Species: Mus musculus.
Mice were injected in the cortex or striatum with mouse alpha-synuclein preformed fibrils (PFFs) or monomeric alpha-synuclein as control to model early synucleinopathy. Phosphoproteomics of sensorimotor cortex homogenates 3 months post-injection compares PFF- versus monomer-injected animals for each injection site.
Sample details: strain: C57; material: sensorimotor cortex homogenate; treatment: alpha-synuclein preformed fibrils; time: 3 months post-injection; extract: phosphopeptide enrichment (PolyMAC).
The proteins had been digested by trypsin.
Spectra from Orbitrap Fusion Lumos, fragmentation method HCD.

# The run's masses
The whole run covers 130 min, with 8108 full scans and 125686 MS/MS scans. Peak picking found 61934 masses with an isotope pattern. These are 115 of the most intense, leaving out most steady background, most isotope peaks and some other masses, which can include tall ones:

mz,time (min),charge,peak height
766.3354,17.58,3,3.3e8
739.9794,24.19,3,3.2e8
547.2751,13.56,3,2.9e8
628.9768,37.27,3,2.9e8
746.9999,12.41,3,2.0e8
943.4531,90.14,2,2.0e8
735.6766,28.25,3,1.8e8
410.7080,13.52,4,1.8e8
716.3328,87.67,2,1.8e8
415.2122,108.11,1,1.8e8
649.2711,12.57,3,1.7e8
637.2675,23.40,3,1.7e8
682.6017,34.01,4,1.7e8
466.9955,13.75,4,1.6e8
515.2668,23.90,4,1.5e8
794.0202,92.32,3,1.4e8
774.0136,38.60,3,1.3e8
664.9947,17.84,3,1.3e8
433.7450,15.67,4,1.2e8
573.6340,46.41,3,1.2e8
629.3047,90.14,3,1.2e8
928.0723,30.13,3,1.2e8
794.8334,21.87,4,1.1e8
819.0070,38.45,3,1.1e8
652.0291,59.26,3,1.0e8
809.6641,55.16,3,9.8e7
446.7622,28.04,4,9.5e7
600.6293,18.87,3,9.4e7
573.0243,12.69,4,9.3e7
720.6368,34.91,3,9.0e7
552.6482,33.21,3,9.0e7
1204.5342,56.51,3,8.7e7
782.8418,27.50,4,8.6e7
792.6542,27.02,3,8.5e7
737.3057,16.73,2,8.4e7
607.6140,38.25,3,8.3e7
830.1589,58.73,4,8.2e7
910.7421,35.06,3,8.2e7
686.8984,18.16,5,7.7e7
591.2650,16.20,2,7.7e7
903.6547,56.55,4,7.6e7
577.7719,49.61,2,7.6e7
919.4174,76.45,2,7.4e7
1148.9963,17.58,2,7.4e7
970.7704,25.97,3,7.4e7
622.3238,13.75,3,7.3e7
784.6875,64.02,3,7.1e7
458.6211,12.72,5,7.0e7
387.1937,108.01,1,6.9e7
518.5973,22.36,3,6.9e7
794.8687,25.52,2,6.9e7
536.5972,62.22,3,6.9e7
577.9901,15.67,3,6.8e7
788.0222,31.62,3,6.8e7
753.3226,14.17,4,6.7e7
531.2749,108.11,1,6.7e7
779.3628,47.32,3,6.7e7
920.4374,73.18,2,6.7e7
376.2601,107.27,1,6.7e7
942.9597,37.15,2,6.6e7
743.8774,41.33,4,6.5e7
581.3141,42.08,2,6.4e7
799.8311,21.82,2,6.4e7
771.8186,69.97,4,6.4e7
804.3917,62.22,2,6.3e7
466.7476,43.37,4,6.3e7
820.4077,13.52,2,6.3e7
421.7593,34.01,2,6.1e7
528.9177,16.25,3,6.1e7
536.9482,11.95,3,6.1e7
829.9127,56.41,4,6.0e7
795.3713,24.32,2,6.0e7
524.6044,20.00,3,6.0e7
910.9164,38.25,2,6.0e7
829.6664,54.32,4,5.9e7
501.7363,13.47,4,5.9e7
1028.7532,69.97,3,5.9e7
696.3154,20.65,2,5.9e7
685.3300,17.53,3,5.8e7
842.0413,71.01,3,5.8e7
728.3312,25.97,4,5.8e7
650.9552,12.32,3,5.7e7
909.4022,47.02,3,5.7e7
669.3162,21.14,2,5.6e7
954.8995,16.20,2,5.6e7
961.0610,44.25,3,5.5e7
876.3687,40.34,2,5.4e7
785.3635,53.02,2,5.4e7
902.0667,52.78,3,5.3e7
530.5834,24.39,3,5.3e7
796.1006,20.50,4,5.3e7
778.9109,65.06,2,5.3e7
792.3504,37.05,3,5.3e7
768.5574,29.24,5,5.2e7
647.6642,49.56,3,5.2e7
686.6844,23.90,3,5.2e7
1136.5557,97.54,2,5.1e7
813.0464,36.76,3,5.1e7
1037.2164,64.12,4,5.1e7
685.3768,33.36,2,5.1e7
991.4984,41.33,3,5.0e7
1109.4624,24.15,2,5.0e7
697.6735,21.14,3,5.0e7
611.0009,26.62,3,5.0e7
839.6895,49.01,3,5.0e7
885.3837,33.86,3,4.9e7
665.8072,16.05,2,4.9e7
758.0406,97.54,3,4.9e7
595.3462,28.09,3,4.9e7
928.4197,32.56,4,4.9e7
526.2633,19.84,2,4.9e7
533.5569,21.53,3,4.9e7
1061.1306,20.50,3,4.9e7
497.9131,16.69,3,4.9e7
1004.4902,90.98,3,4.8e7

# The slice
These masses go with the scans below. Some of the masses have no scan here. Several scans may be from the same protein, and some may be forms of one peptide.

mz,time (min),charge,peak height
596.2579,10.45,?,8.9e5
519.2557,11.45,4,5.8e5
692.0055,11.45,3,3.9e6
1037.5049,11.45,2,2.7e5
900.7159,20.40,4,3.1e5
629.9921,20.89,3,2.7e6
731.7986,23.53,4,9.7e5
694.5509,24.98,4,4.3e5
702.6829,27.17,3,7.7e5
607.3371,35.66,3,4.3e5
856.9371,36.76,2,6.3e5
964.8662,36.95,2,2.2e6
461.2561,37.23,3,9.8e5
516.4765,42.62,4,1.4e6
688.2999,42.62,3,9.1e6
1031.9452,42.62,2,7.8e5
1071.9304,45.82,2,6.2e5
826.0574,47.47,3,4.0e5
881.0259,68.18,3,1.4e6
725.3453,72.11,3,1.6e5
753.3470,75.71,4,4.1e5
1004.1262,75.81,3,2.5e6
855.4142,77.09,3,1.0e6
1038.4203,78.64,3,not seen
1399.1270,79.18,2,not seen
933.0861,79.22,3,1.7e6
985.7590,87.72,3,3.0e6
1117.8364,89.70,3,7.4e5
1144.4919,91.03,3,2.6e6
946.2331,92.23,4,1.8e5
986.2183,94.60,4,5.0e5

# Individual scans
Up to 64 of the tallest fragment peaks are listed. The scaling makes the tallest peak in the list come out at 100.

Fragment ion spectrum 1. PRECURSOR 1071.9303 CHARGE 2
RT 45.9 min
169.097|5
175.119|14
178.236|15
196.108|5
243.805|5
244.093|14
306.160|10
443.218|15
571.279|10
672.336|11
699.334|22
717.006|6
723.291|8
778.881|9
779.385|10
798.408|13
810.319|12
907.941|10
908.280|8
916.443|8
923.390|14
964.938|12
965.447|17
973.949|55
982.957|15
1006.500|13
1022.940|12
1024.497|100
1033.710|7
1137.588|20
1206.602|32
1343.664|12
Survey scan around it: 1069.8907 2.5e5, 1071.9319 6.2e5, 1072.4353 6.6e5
Leading candidate: DQFGSS[Phospho]HS[Phospho]LPEVQQHMR
Posterior probability: 50%
Other possibilities: DQFGS[Phospho]SHS[Phospho]LPEVQQHMR, probability 50%
Localization is not certain.
Protein: Protein piccolo (Pclo, Q9QYX7)
Assignments for the first candidate: y1 175.119; b2 244.093; y2 306.160; y3 443.218; y4 571.279; y11-H3PO4(2+) 672.336; y5 699.334; y6 798.408; b8-H3PO4 908.280; y8-H2O 1006.500; p-H3PO4(2+) 1022.940; y8 1024.497; y9 1137.588; y10-H3PO4 1206.602; y11-H3PO4 1343.664

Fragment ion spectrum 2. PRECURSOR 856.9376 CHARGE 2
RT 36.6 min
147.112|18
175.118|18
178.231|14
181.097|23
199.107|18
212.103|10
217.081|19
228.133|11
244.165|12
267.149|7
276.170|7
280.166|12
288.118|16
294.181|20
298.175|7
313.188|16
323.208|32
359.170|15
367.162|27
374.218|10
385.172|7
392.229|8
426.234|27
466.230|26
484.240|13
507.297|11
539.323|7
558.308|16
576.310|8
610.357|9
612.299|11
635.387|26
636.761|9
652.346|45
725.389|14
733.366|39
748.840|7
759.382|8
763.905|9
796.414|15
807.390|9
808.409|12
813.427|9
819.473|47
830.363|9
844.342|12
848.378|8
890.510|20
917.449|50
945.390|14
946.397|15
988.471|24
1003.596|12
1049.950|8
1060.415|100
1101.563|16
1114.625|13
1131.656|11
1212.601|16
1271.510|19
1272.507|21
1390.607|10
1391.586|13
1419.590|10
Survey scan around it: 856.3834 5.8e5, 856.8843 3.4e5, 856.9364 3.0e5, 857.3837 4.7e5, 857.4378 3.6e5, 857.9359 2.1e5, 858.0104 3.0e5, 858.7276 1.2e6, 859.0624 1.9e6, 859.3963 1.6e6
Leading candidate: ADPTVQLAPSPPKS[Phospho]PK
Posterior probability: 99%
Other possibilities: none in contention
Protein: Protein piccolo (Pclo, Q9QYX7)
Assignments: y1 147.112; y2 244.165; internal-PTV-H2O 280.166; internal-PTV 298.175; y3-H3PO4 313.188; internal-PPK 323.208; b4-H2O 367.162; b4 385.172; internal-PTVQ 426.234; b5-H2O 466.230; b5 484.240; internal-PTVQLA 610.357; b6 612.299; y6-H3PO4 635.387; b7 725.389; y6 733.366; y14(2+) 763.905; b8 796.414; y8-H3PO4 819.473; y9-H3PO4 890.510; y8 917.449; y9 988.471; y10-H3PO4 1003.596; y10 1101.563; y11-H3PO4 1131.656; y11-NH3 1212.601

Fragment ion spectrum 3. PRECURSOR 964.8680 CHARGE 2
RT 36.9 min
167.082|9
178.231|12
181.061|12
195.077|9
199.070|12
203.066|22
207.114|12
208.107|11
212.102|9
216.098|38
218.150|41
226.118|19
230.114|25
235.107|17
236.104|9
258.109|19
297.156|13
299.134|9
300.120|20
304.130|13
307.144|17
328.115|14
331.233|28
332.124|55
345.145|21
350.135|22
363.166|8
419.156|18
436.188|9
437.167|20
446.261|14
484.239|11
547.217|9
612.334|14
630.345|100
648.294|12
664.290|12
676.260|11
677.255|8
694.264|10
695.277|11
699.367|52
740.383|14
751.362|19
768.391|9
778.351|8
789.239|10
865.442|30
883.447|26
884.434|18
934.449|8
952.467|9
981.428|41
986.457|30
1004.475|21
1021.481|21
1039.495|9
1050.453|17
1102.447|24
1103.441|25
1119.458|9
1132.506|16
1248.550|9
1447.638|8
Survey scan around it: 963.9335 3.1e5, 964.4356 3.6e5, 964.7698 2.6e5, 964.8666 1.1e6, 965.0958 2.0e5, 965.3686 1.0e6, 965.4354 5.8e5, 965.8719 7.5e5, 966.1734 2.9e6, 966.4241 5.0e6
Leading candidate: DSFSQESS[Phospho]PSS[Phospho]PSDLAK
Posterior probability: 90%
Other possibilities: DSFSQES[Phospho]SPSS[Phospho]PSDLAK, probability 5%
Localization is not certain.
Protein: Protein piccolo (Pclo, Q9QYX7)
Assignments for the first candidate: b2 203.066; internal-SF-CO 207.114; internal-SQ 216.098; y2 218.150; internal-QE-CO 230.114; internal-SF 235.107; internal-QE 258.109; internal-PSD 300.120; y3 331.233; b3-H2O 332.124; b3 350.135; internal-FSQ 363.166; b4-H2O 419.156; b4 437.167; y4 446.261; internal-PSDLA 484.239; b5-H2O 547.217; y6-H2O 612.334; y6 630.345; b6-H2O 676.260; b6 694.264; y7-H3PO4 699.367; y9-H3PO4 883.447; y9 981.428; y10-H3PO4 1050.453

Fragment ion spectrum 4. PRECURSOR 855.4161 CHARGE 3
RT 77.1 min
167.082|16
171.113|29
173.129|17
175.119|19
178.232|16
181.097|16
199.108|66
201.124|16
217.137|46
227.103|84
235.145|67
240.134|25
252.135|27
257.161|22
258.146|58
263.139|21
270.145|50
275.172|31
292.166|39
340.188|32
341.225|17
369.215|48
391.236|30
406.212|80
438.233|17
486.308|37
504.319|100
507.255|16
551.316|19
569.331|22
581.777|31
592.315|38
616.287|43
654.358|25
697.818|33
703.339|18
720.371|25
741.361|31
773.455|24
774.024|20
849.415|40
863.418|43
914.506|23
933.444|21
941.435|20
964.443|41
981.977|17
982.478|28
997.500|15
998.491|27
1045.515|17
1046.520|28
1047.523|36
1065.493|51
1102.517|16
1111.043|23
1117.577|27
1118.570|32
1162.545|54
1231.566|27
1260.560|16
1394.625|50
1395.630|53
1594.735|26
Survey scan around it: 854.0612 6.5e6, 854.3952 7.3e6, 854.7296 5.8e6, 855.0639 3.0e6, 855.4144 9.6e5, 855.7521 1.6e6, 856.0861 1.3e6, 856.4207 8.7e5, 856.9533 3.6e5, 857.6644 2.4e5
Leading candidate: VYKLPTAVSLYS[Phospho]PTDEQSVMQK
Posterior probability: 95%
Other possibilities: none in contention
Protein: Protein piccolo (Pclo, Q9QYX7)
Assignments: internal-AV 171.113; internal-SL-CO 173.129; internal-PT-H2O 181.097; internal-PT 199.108; internal-SL 201.124; a2 235.145; internal-PTA-H2O 252.135; y2-H2O 257.161; y2-NH3 258.146; b2 263.139; internal-PTA 270.145; y2 275.172; internal-YK 292.166; internal-PTAV 369.215; b3 391.236; y3 406.212; b4-H2O 486.308; b4 504.319; internal-PTAVSL 569.331; y10(2+) 581.777; y5 592.315; y11-H3PO4(2+) 616.287; y12-H3PO4(2+) 697.818; y6-NH3 703.339; y6 720.371; b7 773.455; y7 849.415; y17-H3PO4(2+) 933.444; y8 964.443; y18-H3PO4(2+) 981.977; y18-H3PO4(2+)+i 982.478; y9 1065.493; y10 1162.545; y11-H3PO4 1231.566; y12-H3PO4 1394.625; y12-H3PO4+i 1395.630; y14-H3PO4 1594.735

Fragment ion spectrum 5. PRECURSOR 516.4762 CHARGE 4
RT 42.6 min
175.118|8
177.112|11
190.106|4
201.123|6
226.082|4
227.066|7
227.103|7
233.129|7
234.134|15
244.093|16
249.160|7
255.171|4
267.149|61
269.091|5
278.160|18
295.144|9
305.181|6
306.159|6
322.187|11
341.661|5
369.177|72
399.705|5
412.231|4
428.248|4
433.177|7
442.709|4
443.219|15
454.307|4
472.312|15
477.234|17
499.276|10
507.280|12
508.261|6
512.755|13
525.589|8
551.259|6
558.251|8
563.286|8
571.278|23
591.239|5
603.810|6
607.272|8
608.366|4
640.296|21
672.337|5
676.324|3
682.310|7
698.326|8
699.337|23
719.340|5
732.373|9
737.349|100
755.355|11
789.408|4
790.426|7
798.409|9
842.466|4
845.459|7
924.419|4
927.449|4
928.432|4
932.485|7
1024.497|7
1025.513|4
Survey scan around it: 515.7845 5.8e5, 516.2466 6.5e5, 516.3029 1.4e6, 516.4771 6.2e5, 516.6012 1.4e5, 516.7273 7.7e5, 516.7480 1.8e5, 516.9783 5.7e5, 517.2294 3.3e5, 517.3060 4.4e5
Leading candidate: DQFGSSHS[Phospho]LPEVQQHMR
Posterior probability: 95%
Other possibilities: none in contention
Protein: Protein piccolo (Pclo, Q9QYX7)
Assignments: y1 175.118; b2-H2O 226.082; b2-NH3 227.066; b2 244.093; y2 306.159; y5-NH3(2+) 341.661; y6(2+) 399.705; y3 443.219; y8(2+) 512.755; y14(3+) 558.251; y4 571.278; y10-H3PO4(2+) 603.810; y15(3+) 607.272; y11-H3PO4(2+) 672.337; y5-NH3 682.310; y5 699.337; y6 798.409; y7 927.449; y8 1024.497
Likely co-fragmented peptide: FFPYGDASK, charge 2, m/z 516.25; its peaks: b2 295.144; y3 305.181; y5 477.234; y6 640.296; y7 737.349

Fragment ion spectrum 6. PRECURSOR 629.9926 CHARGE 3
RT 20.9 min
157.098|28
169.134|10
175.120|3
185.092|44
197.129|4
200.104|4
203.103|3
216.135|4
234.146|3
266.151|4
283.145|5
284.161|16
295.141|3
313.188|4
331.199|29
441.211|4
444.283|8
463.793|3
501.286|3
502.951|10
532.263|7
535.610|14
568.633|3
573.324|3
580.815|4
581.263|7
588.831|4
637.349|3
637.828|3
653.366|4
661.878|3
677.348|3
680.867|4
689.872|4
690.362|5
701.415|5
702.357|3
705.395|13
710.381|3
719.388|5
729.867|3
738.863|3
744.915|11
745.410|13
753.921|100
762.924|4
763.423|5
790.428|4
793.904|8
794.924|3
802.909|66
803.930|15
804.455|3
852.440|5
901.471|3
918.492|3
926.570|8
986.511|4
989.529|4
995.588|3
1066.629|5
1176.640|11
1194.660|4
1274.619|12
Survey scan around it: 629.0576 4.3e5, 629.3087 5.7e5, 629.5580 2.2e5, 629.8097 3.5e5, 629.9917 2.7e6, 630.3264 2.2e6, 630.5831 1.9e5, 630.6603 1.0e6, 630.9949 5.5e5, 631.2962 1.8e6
Leading candidate: SPVPSQQAS[Phospho]PKKELPSK
Posterior probability: 99%
Other possibilities: none in contention
Protein: Protein piccolo (Pclo, Q9QYX7)
Assignments: a2 157.098; internal-PV-CO 169.134; b2 185.092; internal-PV 197.129; internal-QA 200.104; y2-H2O 216.135; y2 234.146; b3-H2O 266.151; b3 284.161; y3-H2O 313.188; y3 331.199; internal-PSQQ 441.211; y4 444.283; y8(2+) 463.793; y14(3+) 535.610; y15(3+) 568.633; y5 573.324; y11-H2O(2+) 637.828; y12-H3PO4(2+) 661.878; y6 701.415; y12-NH3(2+) 702.357; y13-H3PO4(2+) 705.395; y14-H3PO4(2+) 753.921; y14-H2O(2+) 793.904; y14(2+) 802.909; y15(2+) 852.440; y8 926.570; y9-H3PO4 995.588; y10-H3PO4 1066.629

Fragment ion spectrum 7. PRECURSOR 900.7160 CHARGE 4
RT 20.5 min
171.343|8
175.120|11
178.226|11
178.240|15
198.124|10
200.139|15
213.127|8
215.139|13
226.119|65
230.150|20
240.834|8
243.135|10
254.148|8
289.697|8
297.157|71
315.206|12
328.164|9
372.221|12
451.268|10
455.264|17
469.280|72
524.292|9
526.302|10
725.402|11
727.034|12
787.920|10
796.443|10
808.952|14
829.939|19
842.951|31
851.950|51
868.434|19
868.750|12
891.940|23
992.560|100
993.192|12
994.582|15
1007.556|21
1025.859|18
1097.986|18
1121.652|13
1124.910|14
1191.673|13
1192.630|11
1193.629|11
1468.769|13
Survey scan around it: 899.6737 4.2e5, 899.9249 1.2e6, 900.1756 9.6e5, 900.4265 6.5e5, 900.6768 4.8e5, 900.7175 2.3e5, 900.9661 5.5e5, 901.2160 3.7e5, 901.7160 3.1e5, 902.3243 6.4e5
Leading candidate: TKPQAPGTAKPSQQS[Phospho]PAQTPAQQAKPVAQQPGPAK
Posterior probability: 50%
Other possibilities: TKPQAPGTAKPSQQSPAQT[Phospho]PAQQAKPVAQQPGPAK, probability 25%; TKPQAPGTAKPS[Phospho]QQSPAQTPAQQAKPVAQQPGPAK, probability 10%
Localization is not certain.
Protein: Protein piccolo (Pclo, Q9QYX7)
Assignments for the first candidate: y2-H2O 200.139; b2-NH3 213.127; internal-APG 226.119; b2 230.150; internal-PQA 297.157; y3 315.206; internal-AQQ 328.164; y4 372.221; b4 455.264; y5 469.280; b5 526.302; y7 725.402; y8 796.443; y10 992.560; y29(3+) 993.192; y12 1191.673

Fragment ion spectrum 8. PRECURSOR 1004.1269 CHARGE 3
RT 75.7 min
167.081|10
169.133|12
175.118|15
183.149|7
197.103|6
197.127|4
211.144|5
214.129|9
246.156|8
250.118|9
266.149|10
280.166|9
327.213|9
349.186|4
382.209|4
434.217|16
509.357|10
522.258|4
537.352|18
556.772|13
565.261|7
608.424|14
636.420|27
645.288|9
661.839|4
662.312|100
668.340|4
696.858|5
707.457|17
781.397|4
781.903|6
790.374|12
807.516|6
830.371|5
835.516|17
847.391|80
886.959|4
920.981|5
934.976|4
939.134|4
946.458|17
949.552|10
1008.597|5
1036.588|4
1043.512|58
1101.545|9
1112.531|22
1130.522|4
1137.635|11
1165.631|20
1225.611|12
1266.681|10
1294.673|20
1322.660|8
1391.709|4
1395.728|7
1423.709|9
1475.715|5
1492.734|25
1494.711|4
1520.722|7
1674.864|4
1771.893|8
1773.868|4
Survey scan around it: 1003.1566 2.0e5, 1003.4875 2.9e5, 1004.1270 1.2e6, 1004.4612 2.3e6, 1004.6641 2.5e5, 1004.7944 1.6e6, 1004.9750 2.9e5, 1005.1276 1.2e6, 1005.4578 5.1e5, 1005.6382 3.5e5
Leading candidate: GRIPIVAQNSEEES[Phospho]PLS[Phospho]PVGQPMGMAR
Posterior probability: 99%
Other possibilities: none in contention
Protein: Protein piccolo (Pclo, Q9QYX7)
Assignments: internal-PV-CO 169.133; y1 175.118; internal-IP-CO 183.149; b2-NH3 197.103; internal-PV 197.127; internal-IP 211.144; b2 214.129; y2 246.156; b3 327.213; internal-PVGQ 382.209; y4 434.217; a5 509.357; y10(2+) 522.258; b5 537.352; y11-H3PO4(2+) 556.772; y5 565.261; a6 608.424; b6 636.420; y6-NH3 645.288; y13-H3PO4(2+) 661.839; y6 662.312; b7 707.457; y7 790.374; a8 807.516; y8-NH3 830.371; b8 835.516; y8 847.391; y9 946.458; b9 949.552; a10 1008.597; b10 1036.588; y10 1043.512; y11-H3PO4 1112.531; a11 1137.635; b11 1165.631; y12-H3PO4 1225.611; a12 1266.681; b12 1294.673; y13-H3PO4 1322.660; a13 1395.728; b13 1423.709; b14-H3PO4 1492.734

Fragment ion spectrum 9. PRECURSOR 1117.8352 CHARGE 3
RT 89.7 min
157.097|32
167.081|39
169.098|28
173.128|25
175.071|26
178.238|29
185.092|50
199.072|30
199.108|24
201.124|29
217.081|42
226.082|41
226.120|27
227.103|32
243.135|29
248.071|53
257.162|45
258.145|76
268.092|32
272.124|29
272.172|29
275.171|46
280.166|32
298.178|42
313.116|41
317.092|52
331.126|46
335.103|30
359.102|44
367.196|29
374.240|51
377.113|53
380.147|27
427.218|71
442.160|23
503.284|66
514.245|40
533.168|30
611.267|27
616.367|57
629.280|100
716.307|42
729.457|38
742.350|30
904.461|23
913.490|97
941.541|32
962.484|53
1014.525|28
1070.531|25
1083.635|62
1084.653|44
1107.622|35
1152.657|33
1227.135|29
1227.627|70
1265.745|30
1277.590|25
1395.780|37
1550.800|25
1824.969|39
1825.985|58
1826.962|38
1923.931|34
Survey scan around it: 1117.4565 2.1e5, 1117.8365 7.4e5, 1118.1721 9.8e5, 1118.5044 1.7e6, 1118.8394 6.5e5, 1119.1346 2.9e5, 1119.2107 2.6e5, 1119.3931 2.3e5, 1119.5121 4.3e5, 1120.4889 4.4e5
Leading candidate: SSC[Carbamidomethyl]SEYSPSIESDPEGFEIS[Phospho]PEKIIEVQK
Posterior probability: 90%
Other possibilities: none in contention
Protein: Protein piccolo (Pclo, Q9QYX7)
Assignments: b2 175.071; y2-H2O 257.162; y2-NH3 258.145; internal-SPS 272.124; y2 275.171; internal-PSI-H2O 280.166; internal-PSI 298.178; b3-H2O 317.092; b3 335.103; internal-C[Carbamidomethyl]SE-H2O 359.102; y3 374.240; internal-C[Carbamidomethyl]SE 377.113; internal-SEY 380.147; internal-PSIE 427.218; y4 503.284; b5-H2O 533.168; y5 616.367; internal-PSIESD 629.280; y6 729.457; y9 1083.635; y10-H3PO4 1152.657; y22-H3PO4(2+) 1227.135; y22-H3PO4(2+)+i 1227.627; y11-H3PO4 1265.745; y16-H3PO4 1824.969; y16-H3PO4+i 1825.985

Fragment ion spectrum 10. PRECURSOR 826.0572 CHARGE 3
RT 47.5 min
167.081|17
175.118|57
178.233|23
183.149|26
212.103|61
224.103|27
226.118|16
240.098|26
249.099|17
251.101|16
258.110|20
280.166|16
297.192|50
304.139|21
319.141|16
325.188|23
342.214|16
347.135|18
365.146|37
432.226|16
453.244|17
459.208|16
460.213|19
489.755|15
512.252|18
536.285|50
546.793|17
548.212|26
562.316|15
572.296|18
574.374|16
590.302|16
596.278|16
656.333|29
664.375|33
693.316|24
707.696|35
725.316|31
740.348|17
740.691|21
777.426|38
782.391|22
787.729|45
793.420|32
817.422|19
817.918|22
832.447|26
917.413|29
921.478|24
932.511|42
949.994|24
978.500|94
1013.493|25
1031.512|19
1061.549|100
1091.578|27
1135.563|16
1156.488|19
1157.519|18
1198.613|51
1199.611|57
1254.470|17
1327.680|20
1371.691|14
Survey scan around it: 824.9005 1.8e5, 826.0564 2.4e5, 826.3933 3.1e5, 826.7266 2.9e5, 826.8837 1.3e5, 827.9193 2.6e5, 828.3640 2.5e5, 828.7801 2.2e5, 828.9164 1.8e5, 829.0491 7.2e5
Leading candidate: EQPGS[Phospho]PHSVSGEILGQEKPTYR
Posterior probability: 75%
Other possibilities: EQPGSPHSVS[Phospho]GEILGQEKPTYR, probability 5%; EQPGSPHS[Phospho]VSGEILGQEKPTYR, probability 5%
Localization is not certain.
Protein: Protein piccolo (Pclo, Q9QYX7)
Assignments for the first candidate: y1 175.118; b2-H2O 240.098; b2 258.110; y8(2+) 489.755; y4 536.285; y5 664.375; y6 793.420; y15(2+) 832.447; y7 921.478; y8 978.500; y9 1091.578; b12-H2O 1254.470

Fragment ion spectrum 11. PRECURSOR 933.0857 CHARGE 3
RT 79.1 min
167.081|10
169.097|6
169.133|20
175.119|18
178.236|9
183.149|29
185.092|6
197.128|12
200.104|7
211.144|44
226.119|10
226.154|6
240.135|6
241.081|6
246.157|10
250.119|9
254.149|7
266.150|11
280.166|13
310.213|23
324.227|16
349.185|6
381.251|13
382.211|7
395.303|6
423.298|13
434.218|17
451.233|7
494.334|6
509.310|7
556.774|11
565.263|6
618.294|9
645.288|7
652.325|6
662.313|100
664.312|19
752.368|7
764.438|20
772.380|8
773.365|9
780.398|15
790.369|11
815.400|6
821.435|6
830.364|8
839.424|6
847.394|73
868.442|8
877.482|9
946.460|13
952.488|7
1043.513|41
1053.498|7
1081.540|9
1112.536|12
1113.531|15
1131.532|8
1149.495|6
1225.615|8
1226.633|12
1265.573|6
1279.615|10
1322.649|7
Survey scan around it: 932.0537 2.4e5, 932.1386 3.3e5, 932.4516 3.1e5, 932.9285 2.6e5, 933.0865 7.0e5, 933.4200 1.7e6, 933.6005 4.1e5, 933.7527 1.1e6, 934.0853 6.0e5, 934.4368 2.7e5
Relative to scan 8, this peptide measures about 213.12 Da lighter. The peaks in common include that scan's y2, y4, y5, y6, y7, y8, y9 and y10. Moved by the same mass: scan 8's b5 to 324.227 (b3 here), b6 to 423.298 (b4 here), b7 to 494.334 (b5 here).
Leading candidate: IPIVAQNSEEES[Phospho]PLS[Phospho]PVGQPMGMAR
Posterior probability: 90%
Other possibilities: IPIVAQNS[Phospho]EEESPLS[Phospho]PVGQPMGMAR, probability 5%
Localization is not certain.
Protein: Protein piccolo (Pclo, Q9QYX7)
Assignments for the first candidate: internal-PV-CO 169.133; y1 175.119; a2 183.149; internal-PV 197.128; internal-AQ 200.104; b2 211.144; internal-QP 226.119; y2 246.157; internal-PVG 254.149; internal-PIV 310.213; b3 324.227; internal-PIVA 381.251; internal-PVGQ 382.211; a4 395.303; b4 423.298; y4 434.218; b5 494.334; internal-PIVAQ 509.310; y11-H3PO4(2+) 556.774; y5 565.263; y6-NH3 645.288; y6 662.313; y7 790.369; y8-NH3 830.364; y8 847.394; y9 946.460; y10 1043.513; y11-H3PO4 1112.536; y11-H3PO4+i 1113.531; y12-H3PO4 1225.615; b12-H3PO4 1279.615

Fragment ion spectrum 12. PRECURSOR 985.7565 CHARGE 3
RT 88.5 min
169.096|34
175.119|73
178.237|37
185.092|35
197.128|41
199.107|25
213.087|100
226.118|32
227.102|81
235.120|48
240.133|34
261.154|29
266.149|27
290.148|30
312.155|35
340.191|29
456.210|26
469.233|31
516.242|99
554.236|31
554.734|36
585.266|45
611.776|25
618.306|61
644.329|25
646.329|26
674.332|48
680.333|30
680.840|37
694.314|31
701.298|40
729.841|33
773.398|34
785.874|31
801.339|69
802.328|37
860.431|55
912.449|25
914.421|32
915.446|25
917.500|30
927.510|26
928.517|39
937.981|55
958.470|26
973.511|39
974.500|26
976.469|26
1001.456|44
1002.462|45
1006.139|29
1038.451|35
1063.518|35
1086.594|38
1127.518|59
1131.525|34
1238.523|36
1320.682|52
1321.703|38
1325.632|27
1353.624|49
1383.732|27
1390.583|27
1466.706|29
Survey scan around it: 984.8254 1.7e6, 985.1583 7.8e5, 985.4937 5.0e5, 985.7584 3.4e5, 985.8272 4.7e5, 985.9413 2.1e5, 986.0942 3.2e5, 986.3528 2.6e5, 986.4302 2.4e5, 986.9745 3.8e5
Leading candidate: KTTLYFDEEPELEMESLTDS[Phospho]PEDR via the M+1 peak
Posterior probability: 75%
Other possibilities: none in contention
Protein: Protein piccolo (Pclo, Q9QYX7), if the peptide is right
Assignments: y1 175.119; y2 290.148; internal-EPEL 469.233; y4 516.242; y5-H3PO4 585.266; y13(2+) 801.339; y8-H3PO4 914.421; y9-H3PO4 1001.456; y9-H3PO4+i 1002.462; b9 1127.518; a11 1325.632; b11 1353.624; b23(2+) 1390.583; b12 1466.706

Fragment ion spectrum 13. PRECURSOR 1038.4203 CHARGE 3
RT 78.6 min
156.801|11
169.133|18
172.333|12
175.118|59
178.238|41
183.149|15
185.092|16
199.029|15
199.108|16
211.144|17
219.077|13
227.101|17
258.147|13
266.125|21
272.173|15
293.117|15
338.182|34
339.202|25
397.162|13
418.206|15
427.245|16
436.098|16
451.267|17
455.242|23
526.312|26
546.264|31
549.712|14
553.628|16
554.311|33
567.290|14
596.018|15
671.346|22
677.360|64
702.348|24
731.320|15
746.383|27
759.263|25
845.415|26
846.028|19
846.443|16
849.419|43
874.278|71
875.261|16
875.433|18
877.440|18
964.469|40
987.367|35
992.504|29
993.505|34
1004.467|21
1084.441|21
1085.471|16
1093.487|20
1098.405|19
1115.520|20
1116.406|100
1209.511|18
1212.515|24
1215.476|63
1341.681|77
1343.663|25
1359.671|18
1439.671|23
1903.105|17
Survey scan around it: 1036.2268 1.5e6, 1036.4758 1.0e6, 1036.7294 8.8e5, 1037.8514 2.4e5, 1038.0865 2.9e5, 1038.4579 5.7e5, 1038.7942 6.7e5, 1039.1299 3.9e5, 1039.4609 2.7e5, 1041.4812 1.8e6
Leading candidate: none found

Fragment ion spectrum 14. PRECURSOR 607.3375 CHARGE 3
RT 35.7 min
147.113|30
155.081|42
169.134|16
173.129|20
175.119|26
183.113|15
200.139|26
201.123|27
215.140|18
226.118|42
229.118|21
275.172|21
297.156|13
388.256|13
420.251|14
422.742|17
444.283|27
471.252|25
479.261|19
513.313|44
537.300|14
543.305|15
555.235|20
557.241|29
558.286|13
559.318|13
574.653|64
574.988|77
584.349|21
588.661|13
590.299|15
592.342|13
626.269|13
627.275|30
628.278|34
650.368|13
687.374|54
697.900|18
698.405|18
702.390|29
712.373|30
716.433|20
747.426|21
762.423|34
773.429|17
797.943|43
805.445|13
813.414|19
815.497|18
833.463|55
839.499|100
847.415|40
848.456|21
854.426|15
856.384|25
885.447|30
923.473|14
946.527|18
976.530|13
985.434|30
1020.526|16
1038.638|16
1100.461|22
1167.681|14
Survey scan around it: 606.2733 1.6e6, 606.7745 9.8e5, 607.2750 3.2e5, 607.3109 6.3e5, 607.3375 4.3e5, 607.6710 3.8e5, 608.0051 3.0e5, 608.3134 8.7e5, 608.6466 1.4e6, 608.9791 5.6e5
Leading candidate: GPAAENLEAKPVQAPTVK
Posterior probability: 99%
Other possibilities: none in contention
Protein: Protein piccolo (Pclo, Q9QYX7)
Assignments: y1 147.113; b2 155.081; b3 226.118; b4 297.156; y8(2+) 420.251; y4 444.283; y11(2+) 584.349; y13(2+) 697.900; y13(2+)+i 698.405; y14(2+) 762.423; y15(2+) 797.943; y16(2+) 833.463; y8 839.499; y10 1038.638; y11 1167.681
Likely co-fragmented peptide: EIVHIQAGQC[Carbamidomethyl]GNQIGAK, charge 3, m/z 608.31; its peaks: y3 275.172; y4 388.256; b4 479.261; b5 592.342; y7 687.374; y8 847.415; b8 848.456

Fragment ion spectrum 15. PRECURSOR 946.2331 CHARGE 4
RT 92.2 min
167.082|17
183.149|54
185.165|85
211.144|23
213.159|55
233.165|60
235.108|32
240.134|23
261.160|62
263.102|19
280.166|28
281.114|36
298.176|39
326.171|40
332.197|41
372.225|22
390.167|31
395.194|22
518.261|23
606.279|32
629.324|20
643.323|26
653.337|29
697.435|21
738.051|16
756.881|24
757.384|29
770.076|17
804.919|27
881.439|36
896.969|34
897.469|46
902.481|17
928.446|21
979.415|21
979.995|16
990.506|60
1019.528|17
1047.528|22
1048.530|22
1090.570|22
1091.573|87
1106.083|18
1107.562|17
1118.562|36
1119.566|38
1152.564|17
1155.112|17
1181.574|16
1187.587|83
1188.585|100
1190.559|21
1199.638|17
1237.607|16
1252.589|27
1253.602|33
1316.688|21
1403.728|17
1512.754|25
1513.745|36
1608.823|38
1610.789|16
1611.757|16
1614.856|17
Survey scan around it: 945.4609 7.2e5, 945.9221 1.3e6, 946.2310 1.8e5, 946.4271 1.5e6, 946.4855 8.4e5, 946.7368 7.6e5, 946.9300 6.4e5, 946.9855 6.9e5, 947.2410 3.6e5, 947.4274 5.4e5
Leading candidate: VLYSPISPLSPGHALEPAFVPYEKPLPDDIS[Phospho]PQK
Posterior probability: 60%
Other possibilities: none in contention
Protein: Protein piccolo (Pclo, Q9QYX7), if the peptide is right
Assignments: a2 185.165; b2 213.159; internal-SPI-H2O 280.166; internal-SPI 298.176; internal-LPD 326.171; y3 372.225; internal-PYE 390.167; internal-PYEK 518.261; y14-H3PO4(2+) 804.919; y8-H3PO4 881.439; b25(3+) 897.469; y8 979.415; y10-H3PO4 1091.573; y14-H3PO4 1608.823

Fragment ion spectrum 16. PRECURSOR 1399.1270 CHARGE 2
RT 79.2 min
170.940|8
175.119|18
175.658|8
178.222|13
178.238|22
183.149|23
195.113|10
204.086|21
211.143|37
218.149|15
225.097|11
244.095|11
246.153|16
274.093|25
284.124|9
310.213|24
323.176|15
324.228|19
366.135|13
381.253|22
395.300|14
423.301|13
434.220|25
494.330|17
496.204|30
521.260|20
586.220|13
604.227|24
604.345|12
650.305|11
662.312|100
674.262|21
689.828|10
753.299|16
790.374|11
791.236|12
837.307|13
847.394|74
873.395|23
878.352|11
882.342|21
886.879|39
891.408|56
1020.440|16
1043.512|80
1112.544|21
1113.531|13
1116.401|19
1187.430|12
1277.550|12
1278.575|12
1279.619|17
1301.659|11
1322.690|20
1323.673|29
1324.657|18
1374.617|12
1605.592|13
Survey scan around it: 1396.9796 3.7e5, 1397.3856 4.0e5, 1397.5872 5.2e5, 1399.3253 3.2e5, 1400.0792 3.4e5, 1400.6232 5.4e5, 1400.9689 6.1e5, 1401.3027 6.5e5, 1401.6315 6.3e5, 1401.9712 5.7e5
The same neutral mass as scan 11, in a different charge state and at about the same time. Shared peaks include that scan's b5, y1, y2, y4, y6, y7, y8 and y10.
Leading candidate: IPIVAQNSEEES[Phospho]PLS[Phospho]PVGQPMGMAR
Posterior probability: 90%
Other possibilities: IPIVAQNS[Phospho]EEESPLS[Phospho]PVGQPMGMAR, probability 5%
Localization is not certain.
Protein: Protein piccolo (Pclo, Q9QYX7)
Assignments for the first candidate: y1 175.119; a2 183.149; b2 211.143; y2 246.153; internal-PIV 310.213; b3 324.228; internal-PIVA 381.253; a4 395.300; b4 423.301; y4 434.220; b5 494.330; y6 662.312; y7 790.374; y8 847.394; y10 1043.512; y11-H3PO4 1112.544; b12-H3PO4 1279.619; y13-H3PO4 1322.690

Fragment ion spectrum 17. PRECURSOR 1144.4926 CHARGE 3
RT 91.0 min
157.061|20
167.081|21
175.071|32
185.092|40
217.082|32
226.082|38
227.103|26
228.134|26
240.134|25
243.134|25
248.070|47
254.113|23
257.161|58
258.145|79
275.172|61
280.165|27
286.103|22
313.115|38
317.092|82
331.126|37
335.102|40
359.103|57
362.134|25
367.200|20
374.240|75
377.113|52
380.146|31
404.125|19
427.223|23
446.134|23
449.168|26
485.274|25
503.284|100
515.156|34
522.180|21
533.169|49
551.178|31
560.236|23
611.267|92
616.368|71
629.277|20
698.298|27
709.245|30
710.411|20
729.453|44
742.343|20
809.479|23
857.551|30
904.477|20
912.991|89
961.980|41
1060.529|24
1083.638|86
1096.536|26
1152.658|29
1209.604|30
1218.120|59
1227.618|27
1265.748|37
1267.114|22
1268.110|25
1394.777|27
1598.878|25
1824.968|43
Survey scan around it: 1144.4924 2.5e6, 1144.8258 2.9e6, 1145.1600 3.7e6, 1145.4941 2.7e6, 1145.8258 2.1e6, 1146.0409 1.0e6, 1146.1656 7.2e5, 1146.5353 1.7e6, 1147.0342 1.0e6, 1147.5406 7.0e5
Against scan 9, the neutral mass is about 79.97 Da heavier. The peaks in common include scan 9's b2, b3, y2, y3, y4, y5, y6 and y9.
Leading candidate: SSC[Carbamidomethyl]SEYSPSIES[Phospho]DPEGFEIS[Phospho]PEKIIEVQK
Posterior probability: 80%
Other possibilities: SSC[Carbamidomethyl]SEYSPS[Phospho]IESDPEGFEIS[Phospho]PEKIIEVQK, probability 15%
Localization is not certain.
Protein: Protein piccolo (Pclo, Q9QYX7)
Assignments for the first candidate: b2-H2O 157.061; internal-SP-H2O 167.081; b2 175.071; internal-SP 185.092; internal-SE 217.082; internal-PE 227.103; internal-VQ 228.134; internal-IE 243.134; internal-SC[Carbamidomethyl] 248.070; y2-H2O 257.161; y2-NH3 258.145; y2 275.172; b3-H2O 317.092; b3 335.102; internal-C[Carbamidomethyl]SE-H2O 359.103; internal-SEY-H2O 362.134; y3 374.240; internal-C[Carbamidomethyl]SE 377.113; internal-SEY 380.146; b4-H2O 404.125; y4-H2O 485.274; y4 503.284; b5-H2O 533.169; b5 551.178; internal-PEGFE 560.236; y5 616.368; internal-PSIES[Phospho]D 709.245; internal-PEKIIE 710.411; y6 729.453; y7 857.551; y16-H3PO4(2+) 912.991; y16(2+) 961.980; y9 1083.638; y10-H3PO4 1152.658; y11-H3PO4 1265.748; y22-H3PO4(2+) 1267.114; y14-H3PO4 1598.878; y16-H3PO4 1824.968

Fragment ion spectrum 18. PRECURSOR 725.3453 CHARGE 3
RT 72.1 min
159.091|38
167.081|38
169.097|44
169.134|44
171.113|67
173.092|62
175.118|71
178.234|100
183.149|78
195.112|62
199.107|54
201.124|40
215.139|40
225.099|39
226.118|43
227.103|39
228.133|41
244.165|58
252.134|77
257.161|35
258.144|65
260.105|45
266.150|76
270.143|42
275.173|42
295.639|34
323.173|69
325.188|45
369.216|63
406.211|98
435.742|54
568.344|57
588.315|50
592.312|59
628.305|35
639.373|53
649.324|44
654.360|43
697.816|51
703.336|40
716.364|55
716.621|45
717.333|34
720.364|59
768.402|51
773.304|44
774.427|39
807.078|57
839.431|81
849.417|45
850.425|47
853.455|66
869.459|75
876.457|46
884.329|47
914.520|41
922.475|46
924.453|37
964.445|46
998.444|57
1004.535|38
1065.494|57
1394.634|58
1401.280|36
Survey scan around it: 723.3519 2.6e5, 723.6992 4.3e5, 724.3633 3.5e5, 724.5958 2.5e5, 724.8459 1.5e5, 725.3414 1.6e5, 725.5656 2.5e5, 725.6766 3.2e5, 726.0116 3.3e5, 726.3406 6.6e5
Relative to scan 4, this peptide measures about 390.21 Da lighter. The peaks in common include scan 4's y2, y3, y5, y7, y8 and y9.
Leading candidate: LPTAVSLYS[Phospho]PTDEQSVMQK
Posterior probability: 85%
Other possibilities: none in contention
Protein: Protein piccolo (Pclo, Q9QYX7)
Assignments: a2 183.149; internal-PTA-H2O 252.134; y2-H2O 257.161; y2-NH3 258.144; internal-PTA 270.143; y2 275.173; internal-PTAV 369.216; y3 406.211; y5 592.312; y12-H3PO4(2+) 697.816; y7 849.417; y7+i 850.425; y8 964.445; y9 1065.494; y12-H3PO4 1394.634

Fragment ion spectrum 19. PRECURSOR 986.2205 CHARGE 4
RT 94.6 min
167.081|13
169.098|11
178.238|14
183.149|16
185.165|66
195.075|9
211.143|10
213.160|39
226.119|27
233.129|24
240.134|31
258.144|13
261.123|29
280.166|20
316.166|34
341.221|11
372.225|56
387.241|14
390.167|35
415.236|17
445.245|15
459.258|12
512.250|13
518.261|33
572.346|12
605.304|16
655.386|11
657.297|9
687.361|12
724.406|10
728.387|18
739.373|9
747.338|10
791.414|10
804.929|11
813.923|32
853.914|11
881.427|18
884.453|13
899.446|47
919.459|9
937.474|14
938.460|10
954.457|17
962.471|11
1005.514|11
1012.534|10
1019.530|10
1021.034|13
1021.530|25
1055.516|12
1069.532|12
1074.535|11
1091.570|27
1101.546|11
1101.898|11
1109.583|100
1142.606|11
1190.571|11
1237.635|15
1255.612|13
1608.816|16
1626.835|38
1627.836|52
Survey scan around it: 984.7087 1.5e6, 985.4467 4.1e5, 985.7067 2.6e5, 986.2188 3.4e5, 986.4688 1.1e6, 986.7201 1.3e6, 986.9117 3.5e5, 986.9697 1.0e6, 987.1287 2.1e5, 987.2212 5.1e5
Leading candidate: VLYS[Phospho]PIS[Phospho]PLS[Phospho]PGHALEPAFVPYEKPLPDDISPQK
Posterior probability: 90%
Other possibilities: none in contention
Protein: Protein piccolo (Pclo, Q9QYX7)
Assignments: internal-PA 169.098; internal-PI-CO 183.149; a2 185.165; internal-PI 211.143; b2 213.160; internal-PQ 226.119; internal-PY-CO 233.129; y2-NH3 258.144; internal-PY 261.123; internal-PAF 316.166; y3 372.225; internal-PYE 390.167; internal-PAFV 415.236; b4-H3PO4 445.245; y4 459.258; internal-PYEK 518.261; y5 572.346; internal-PGHALE 605.304; b6-H3PO4 655.386; y6 687.361; y14(2+) 813.923; y8 899.446; y9 1012.534; y18(2+) 1021.034; y18(2+)+i 1021.530; y10-H2O 1091.570; y10 1109.583; y22-NH3(2+) 1237.635; y14-H2O 1608.816; y14 1626.835; y14+i 1627.836

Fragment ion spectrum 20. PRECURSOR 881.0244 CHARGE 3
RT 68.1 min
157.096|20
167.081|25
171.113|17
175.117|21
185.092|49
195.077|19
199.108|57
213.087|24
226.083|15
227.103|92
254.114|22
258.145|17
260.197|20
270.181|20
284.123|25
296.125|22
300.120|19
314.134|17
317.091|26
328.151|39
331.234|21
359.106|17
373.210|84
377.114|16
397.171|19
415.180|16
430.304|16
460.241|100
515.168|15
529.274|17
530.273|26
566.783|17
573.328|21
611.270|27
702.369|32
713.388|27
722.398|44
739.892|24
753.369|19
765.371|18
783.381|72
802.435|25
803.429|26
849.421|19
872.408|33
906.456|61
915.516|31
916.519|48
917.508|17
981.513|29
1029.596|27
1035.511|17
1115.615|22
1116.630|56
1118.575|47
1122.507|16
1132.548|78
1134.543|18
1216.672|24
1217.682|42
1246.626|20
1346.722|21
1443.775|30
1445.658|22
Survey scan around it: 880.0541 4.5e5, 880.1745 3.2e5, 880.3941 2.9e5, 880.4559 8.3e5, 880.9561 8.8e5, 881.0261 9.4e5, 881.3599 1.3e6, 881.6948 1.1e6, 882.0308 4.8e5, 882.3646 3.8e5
Leading candidate: SSC[Carbamidomethyl]SEYS[Phospho]PSIESDPEGFEISPEK
Posterior probability: 40%
Other possibilities: SSC[Carbamidomethyl]SEYSPSIES[Phospho]DPEGFEISPEK, probability 10%; SSC[Carbamidomethyl]SEYSPS[Phospho]IESDPEGFEISPEK, probability 10%; S[Phospho]SC[Carbamidomethyl]SEYSPSIESDPEGFEISPEK, probability 10%
Localization is not certain.
Protein: Protein piccolo (Pclo, Q9QYX7), if the peptide is right
Assignments for the first candidate: y2-H2O 258.145; internal-PEG 284.123; internal-SPE-H2O 296.125; internal-SDP 300.120; internal-SPE 314.134; b3-H2O 317.091; internal-C[Carbamidomethyl]SE-H2O 359.106; y3 373.210; internal-C[Carbamidomethyl]SE 377.114; y4 460.241; y10(2+) 566.783; y5 573.328; y6 702.369; y7 849.421; y16-NH3(2+) 872.408; y8 906.456; y9 1035.511; y10 1132.548; y13-H2O 1445.658
Likely co-fragmented peptide: ETSPETSLIQDEVALK, charge 2, m/z 880.45; its peaks: y2 260.197; y3 331.234; b4 415.180; y4 430.304; y7 802.435; y8 915.516

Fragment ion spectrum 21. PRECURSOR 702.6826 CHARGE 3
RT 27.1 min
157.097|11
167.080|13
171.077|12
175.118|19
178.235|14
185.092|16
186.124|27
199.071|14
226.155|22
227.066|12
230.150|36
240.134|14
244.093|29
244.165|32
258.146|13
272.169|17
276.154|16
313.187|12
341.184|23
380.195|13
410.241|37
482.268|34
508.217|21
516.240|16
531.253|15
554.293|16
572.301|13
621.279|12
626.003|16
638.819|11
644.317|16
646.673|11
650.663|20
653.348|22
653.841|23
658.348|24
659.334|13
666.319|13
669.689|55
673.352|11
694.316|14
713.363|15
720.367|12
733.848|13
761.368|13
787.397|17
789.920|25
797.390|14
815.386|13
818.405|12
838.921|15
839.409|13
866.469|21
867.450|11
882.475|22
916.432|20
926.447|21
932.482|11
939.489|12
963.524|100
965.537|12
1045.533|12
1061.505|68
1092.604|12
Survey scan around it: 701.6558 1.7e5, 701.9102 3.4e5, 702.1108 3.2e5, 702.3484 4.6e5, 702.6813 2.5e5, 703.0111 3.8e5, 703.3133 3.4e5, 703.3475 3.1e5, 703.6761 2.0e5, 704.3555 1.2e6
Leading candidate: DQGKSEGITKPSLQQPS[Phospho]PK via the M+1 peak
Posterior probability: 98%
Other possibilities: none in contention
Protein: Protein piccolo (Pclo, Q9QYX7)
Assignments: y3-H3PO4(2+) 157.097; internal-PS-H2O 167.080; internal-PS 185.092; internal-GK 186.124; y2-H2O 226.155; b2-NH3 227.066; internal-TK 230.150; b2 244.093; y2 244.165; y3-H3PO4 313.187; y4-H3PO4 410.241; y9-H3PO4(2+) 482.268; y4 508.217; b5 516.240; y9(2+) 531.253; internal-PSLQQ 554.293; p-H3PO4(3+) 669.689; a8 787.397; y15-H3PO4(2+) 789.920; b8 815.386; y15(2+) 838.921; y8-H3PO4 866.469; y17-H3PO4(2+) 882.475; b9 916.432; y9-H3PO4 963.524; y9 1061.505

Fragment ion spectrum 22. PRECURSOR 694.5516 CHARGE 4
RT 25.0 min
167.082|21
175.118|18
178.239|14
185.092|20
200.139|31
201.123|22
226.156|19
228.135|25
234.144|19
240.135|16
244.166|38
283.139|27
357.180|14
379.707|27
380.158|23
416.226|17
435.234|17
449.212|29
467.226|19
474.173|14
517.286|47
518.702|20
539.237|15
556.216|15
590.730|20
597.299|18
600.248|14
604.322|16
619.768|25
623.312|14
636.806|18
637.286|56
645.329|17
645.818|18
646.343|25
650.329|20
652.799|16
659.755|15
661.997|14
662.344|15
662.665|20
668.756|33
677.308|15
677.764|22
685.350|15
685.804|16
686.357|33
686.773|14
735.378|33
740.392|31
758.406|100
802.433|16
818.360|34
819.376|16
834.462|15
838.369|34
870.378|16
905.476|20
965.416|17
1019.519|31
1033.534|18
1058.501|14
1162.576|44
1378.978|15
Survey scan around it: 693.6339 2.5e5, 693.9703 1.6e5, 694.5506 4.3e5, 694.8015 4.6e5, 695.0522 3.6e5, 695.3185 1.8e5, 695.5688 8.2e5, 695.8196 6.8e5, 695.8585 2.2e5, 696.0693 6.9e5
Leading candidate: not identified

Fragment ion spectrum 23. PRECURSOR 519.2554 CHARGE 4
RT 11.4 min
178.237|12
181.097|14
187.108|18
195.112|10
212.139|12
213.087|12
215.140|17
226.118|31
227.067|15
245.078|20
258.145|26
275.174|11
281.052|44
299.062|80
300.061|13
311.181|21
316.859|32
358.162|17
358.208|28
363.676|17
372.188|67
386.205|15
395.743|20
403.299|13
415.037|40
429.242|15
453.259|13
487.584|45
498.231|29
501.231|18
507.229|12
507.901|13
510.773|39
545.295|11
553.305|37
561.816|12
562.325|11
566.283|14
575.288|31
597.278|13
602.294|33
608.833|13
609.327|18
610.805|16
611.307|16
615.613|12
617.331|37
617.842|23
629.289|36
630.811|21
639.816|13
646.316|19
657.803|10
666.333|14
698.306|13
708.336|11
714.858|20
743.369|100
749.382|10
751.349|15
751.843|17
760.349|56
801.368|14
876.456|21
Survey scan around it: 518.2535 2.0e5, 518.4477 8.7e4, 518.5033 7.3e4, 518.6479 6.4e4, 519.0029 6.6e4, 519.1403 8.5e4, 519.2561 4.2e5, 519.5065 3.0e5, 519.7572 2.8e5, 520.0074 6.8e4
Leading candidate: KTQPQKVS[Phospho]PEQPQDQQK
Posterior probability: 85%
Other possibilities: none in contention
Protein: Protein piccolo (Pclo, Q9QYX7)
Assignments: b2-H2O 212.139; y2-NH3 258.145; y2 275.174; b3 358.208; y6-NH3(2+) 363.676; y6(2+) 372.188; y3-NH3 386.205; y4-NH3 501.231; b10-H3PO4(2+) 553.305; b5-NH3 566.283; b10(2+) 602.294; y15(3+) 615.613; b11-H3PO4(2+) 617.331; y5-NH3 629.289; y5 646.316; b11-NH3(2+) 657.803; b11(2+) 666.333; b12(2+) 714.858; y6 743.369; y13-H2O(2+) 801.368

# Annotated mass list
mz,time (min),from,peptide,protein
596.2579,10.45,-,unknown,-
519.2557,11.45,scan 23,KTQPQKVS[Phospho]PEQPQDQQK,Pclo
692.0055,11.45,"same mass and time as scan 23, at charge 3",KTQPQKVS[Phospho]PEQPQDQQK,Pclo
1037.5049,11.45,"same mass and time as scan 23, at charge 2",KTQPQKVS[Phospho]PEQPQDQQK,Pclo
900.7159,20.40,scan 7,TKPQAPGTAKPSQQS[Phospho]PAQTPAQQAKPVAQQPGPAK (site uncertain),Pclo
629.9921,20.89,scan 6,SPVPSQQAS[Phospho]PKKELPSK,Pclo
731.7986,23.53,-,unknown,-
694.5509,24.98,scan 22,unknown,-
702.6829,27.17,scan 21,DQGKSEGITKPSLQQPS[Phospho]PK via the M+1 peak,Pclo
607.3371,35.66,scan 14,GPAAENLEAKPVQAPTVK,Pclo
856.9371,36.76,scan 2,ADPTVQLAPSPPKS[Phospho]PK,Pclo
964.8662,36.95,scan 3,DSFSQESS[Phospho]PSS[Phospho]PSDLAK (site uncertain),Pclo
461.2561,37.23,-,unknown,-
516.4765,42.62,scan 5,DQFGSSHS[Phospho]LPEVQQHMR,Pclo
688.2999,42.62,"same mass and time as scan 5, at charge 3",DQFGSSHS[Phospho]LPEVQQHMR,Pclo
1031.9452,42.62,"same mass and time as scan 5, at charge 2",DQFGSSHS[Phospho]LPEVQQHMR,Pclo
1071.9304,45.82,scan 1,DQFGSS[Phospho]HS[Phospho]LPEVQQHMR (site uncertain),Pclo
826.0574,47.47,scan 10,EQPGS[Phospho]PHSVSGEILGQEKPTYR (site uncertain),Pclo
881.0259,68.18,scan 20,SSC[Carbamidomethyl]SEYS[Phospho]PSIESDPEGFEISPEK (only a guess),"Pclo, if the peptide is right"
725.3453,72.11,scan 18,LPTAVSLYS[Phospho]PTDEQSVMQK,Pclo
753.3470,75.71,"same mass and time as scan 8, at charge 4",GRIPIVAQNSEEES[Phospho]PLS[Phospho]PVGQPMGMAR,Pclo
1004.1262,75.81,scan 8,GRIPIVAQNSEEES[Phospho]PLS[Phospho]PVGQPMGMAR,Pclo
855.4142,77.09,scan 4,VYKLPTAVSLYS[Phospho]PTDEQSVMQK,Pclo
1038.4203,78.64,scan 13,unknown,-
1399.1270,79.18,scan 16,IPIVAQNSEEES[Phospho]PLS[Phospho]PVGQPMGMAR (site uncertain),Pclo
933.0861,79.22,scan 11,IPIVAQNSEEES[Phospho]PLS[Phospho]PVGQPMGMAR (site uncertain),Pclo
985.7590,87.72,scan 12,KTTLYFDEEPELEMESLTDS[Phospho]PEDR via the M+1 peak (uncertain),"Pclo, if the peptide is right"
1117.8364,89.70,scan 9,SSC[Carbamidomethyl]SEYSPSIESDPEGFEIS[Phospho]PEKIIEVQK,Pclo
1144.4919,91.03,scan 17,SSC[Carbamidomethyl]SEYSPSIES[Phospho]DPEGFEIS[Phospho]PEKIIEVQK (site uncertain),Pclo
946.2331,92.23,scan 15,VLYSPISPLSPGHALEPAFVPYEKPLPDDIS[Phospho]PQK (uncertain),"Pclo, if the peptide is right"
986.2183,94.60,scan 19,VLYS[Phospho]PIS[Phospho]PLS[Phospho]PGHALEPAFVPYEKPLPDDISPQK,Pclo

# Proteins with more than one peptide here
- Scans 1, 2, 3, 4, 5, 6, 7, 8, 9, 10, 11, 14, 16, 17, 18, 19, 21 and 23: 15 peptides of Protein piccolo (Pclo, Q9QYX7). These scans cover residues 196-214, 244-278, 617-633, 940-957, 1331-1347, 1371-1387, 1789-1839, 2284-2305, 3536-3585, 4277-4303 and 4318-4334 of its 5068 residues. Scans 12, 15 and 20 may belong here too.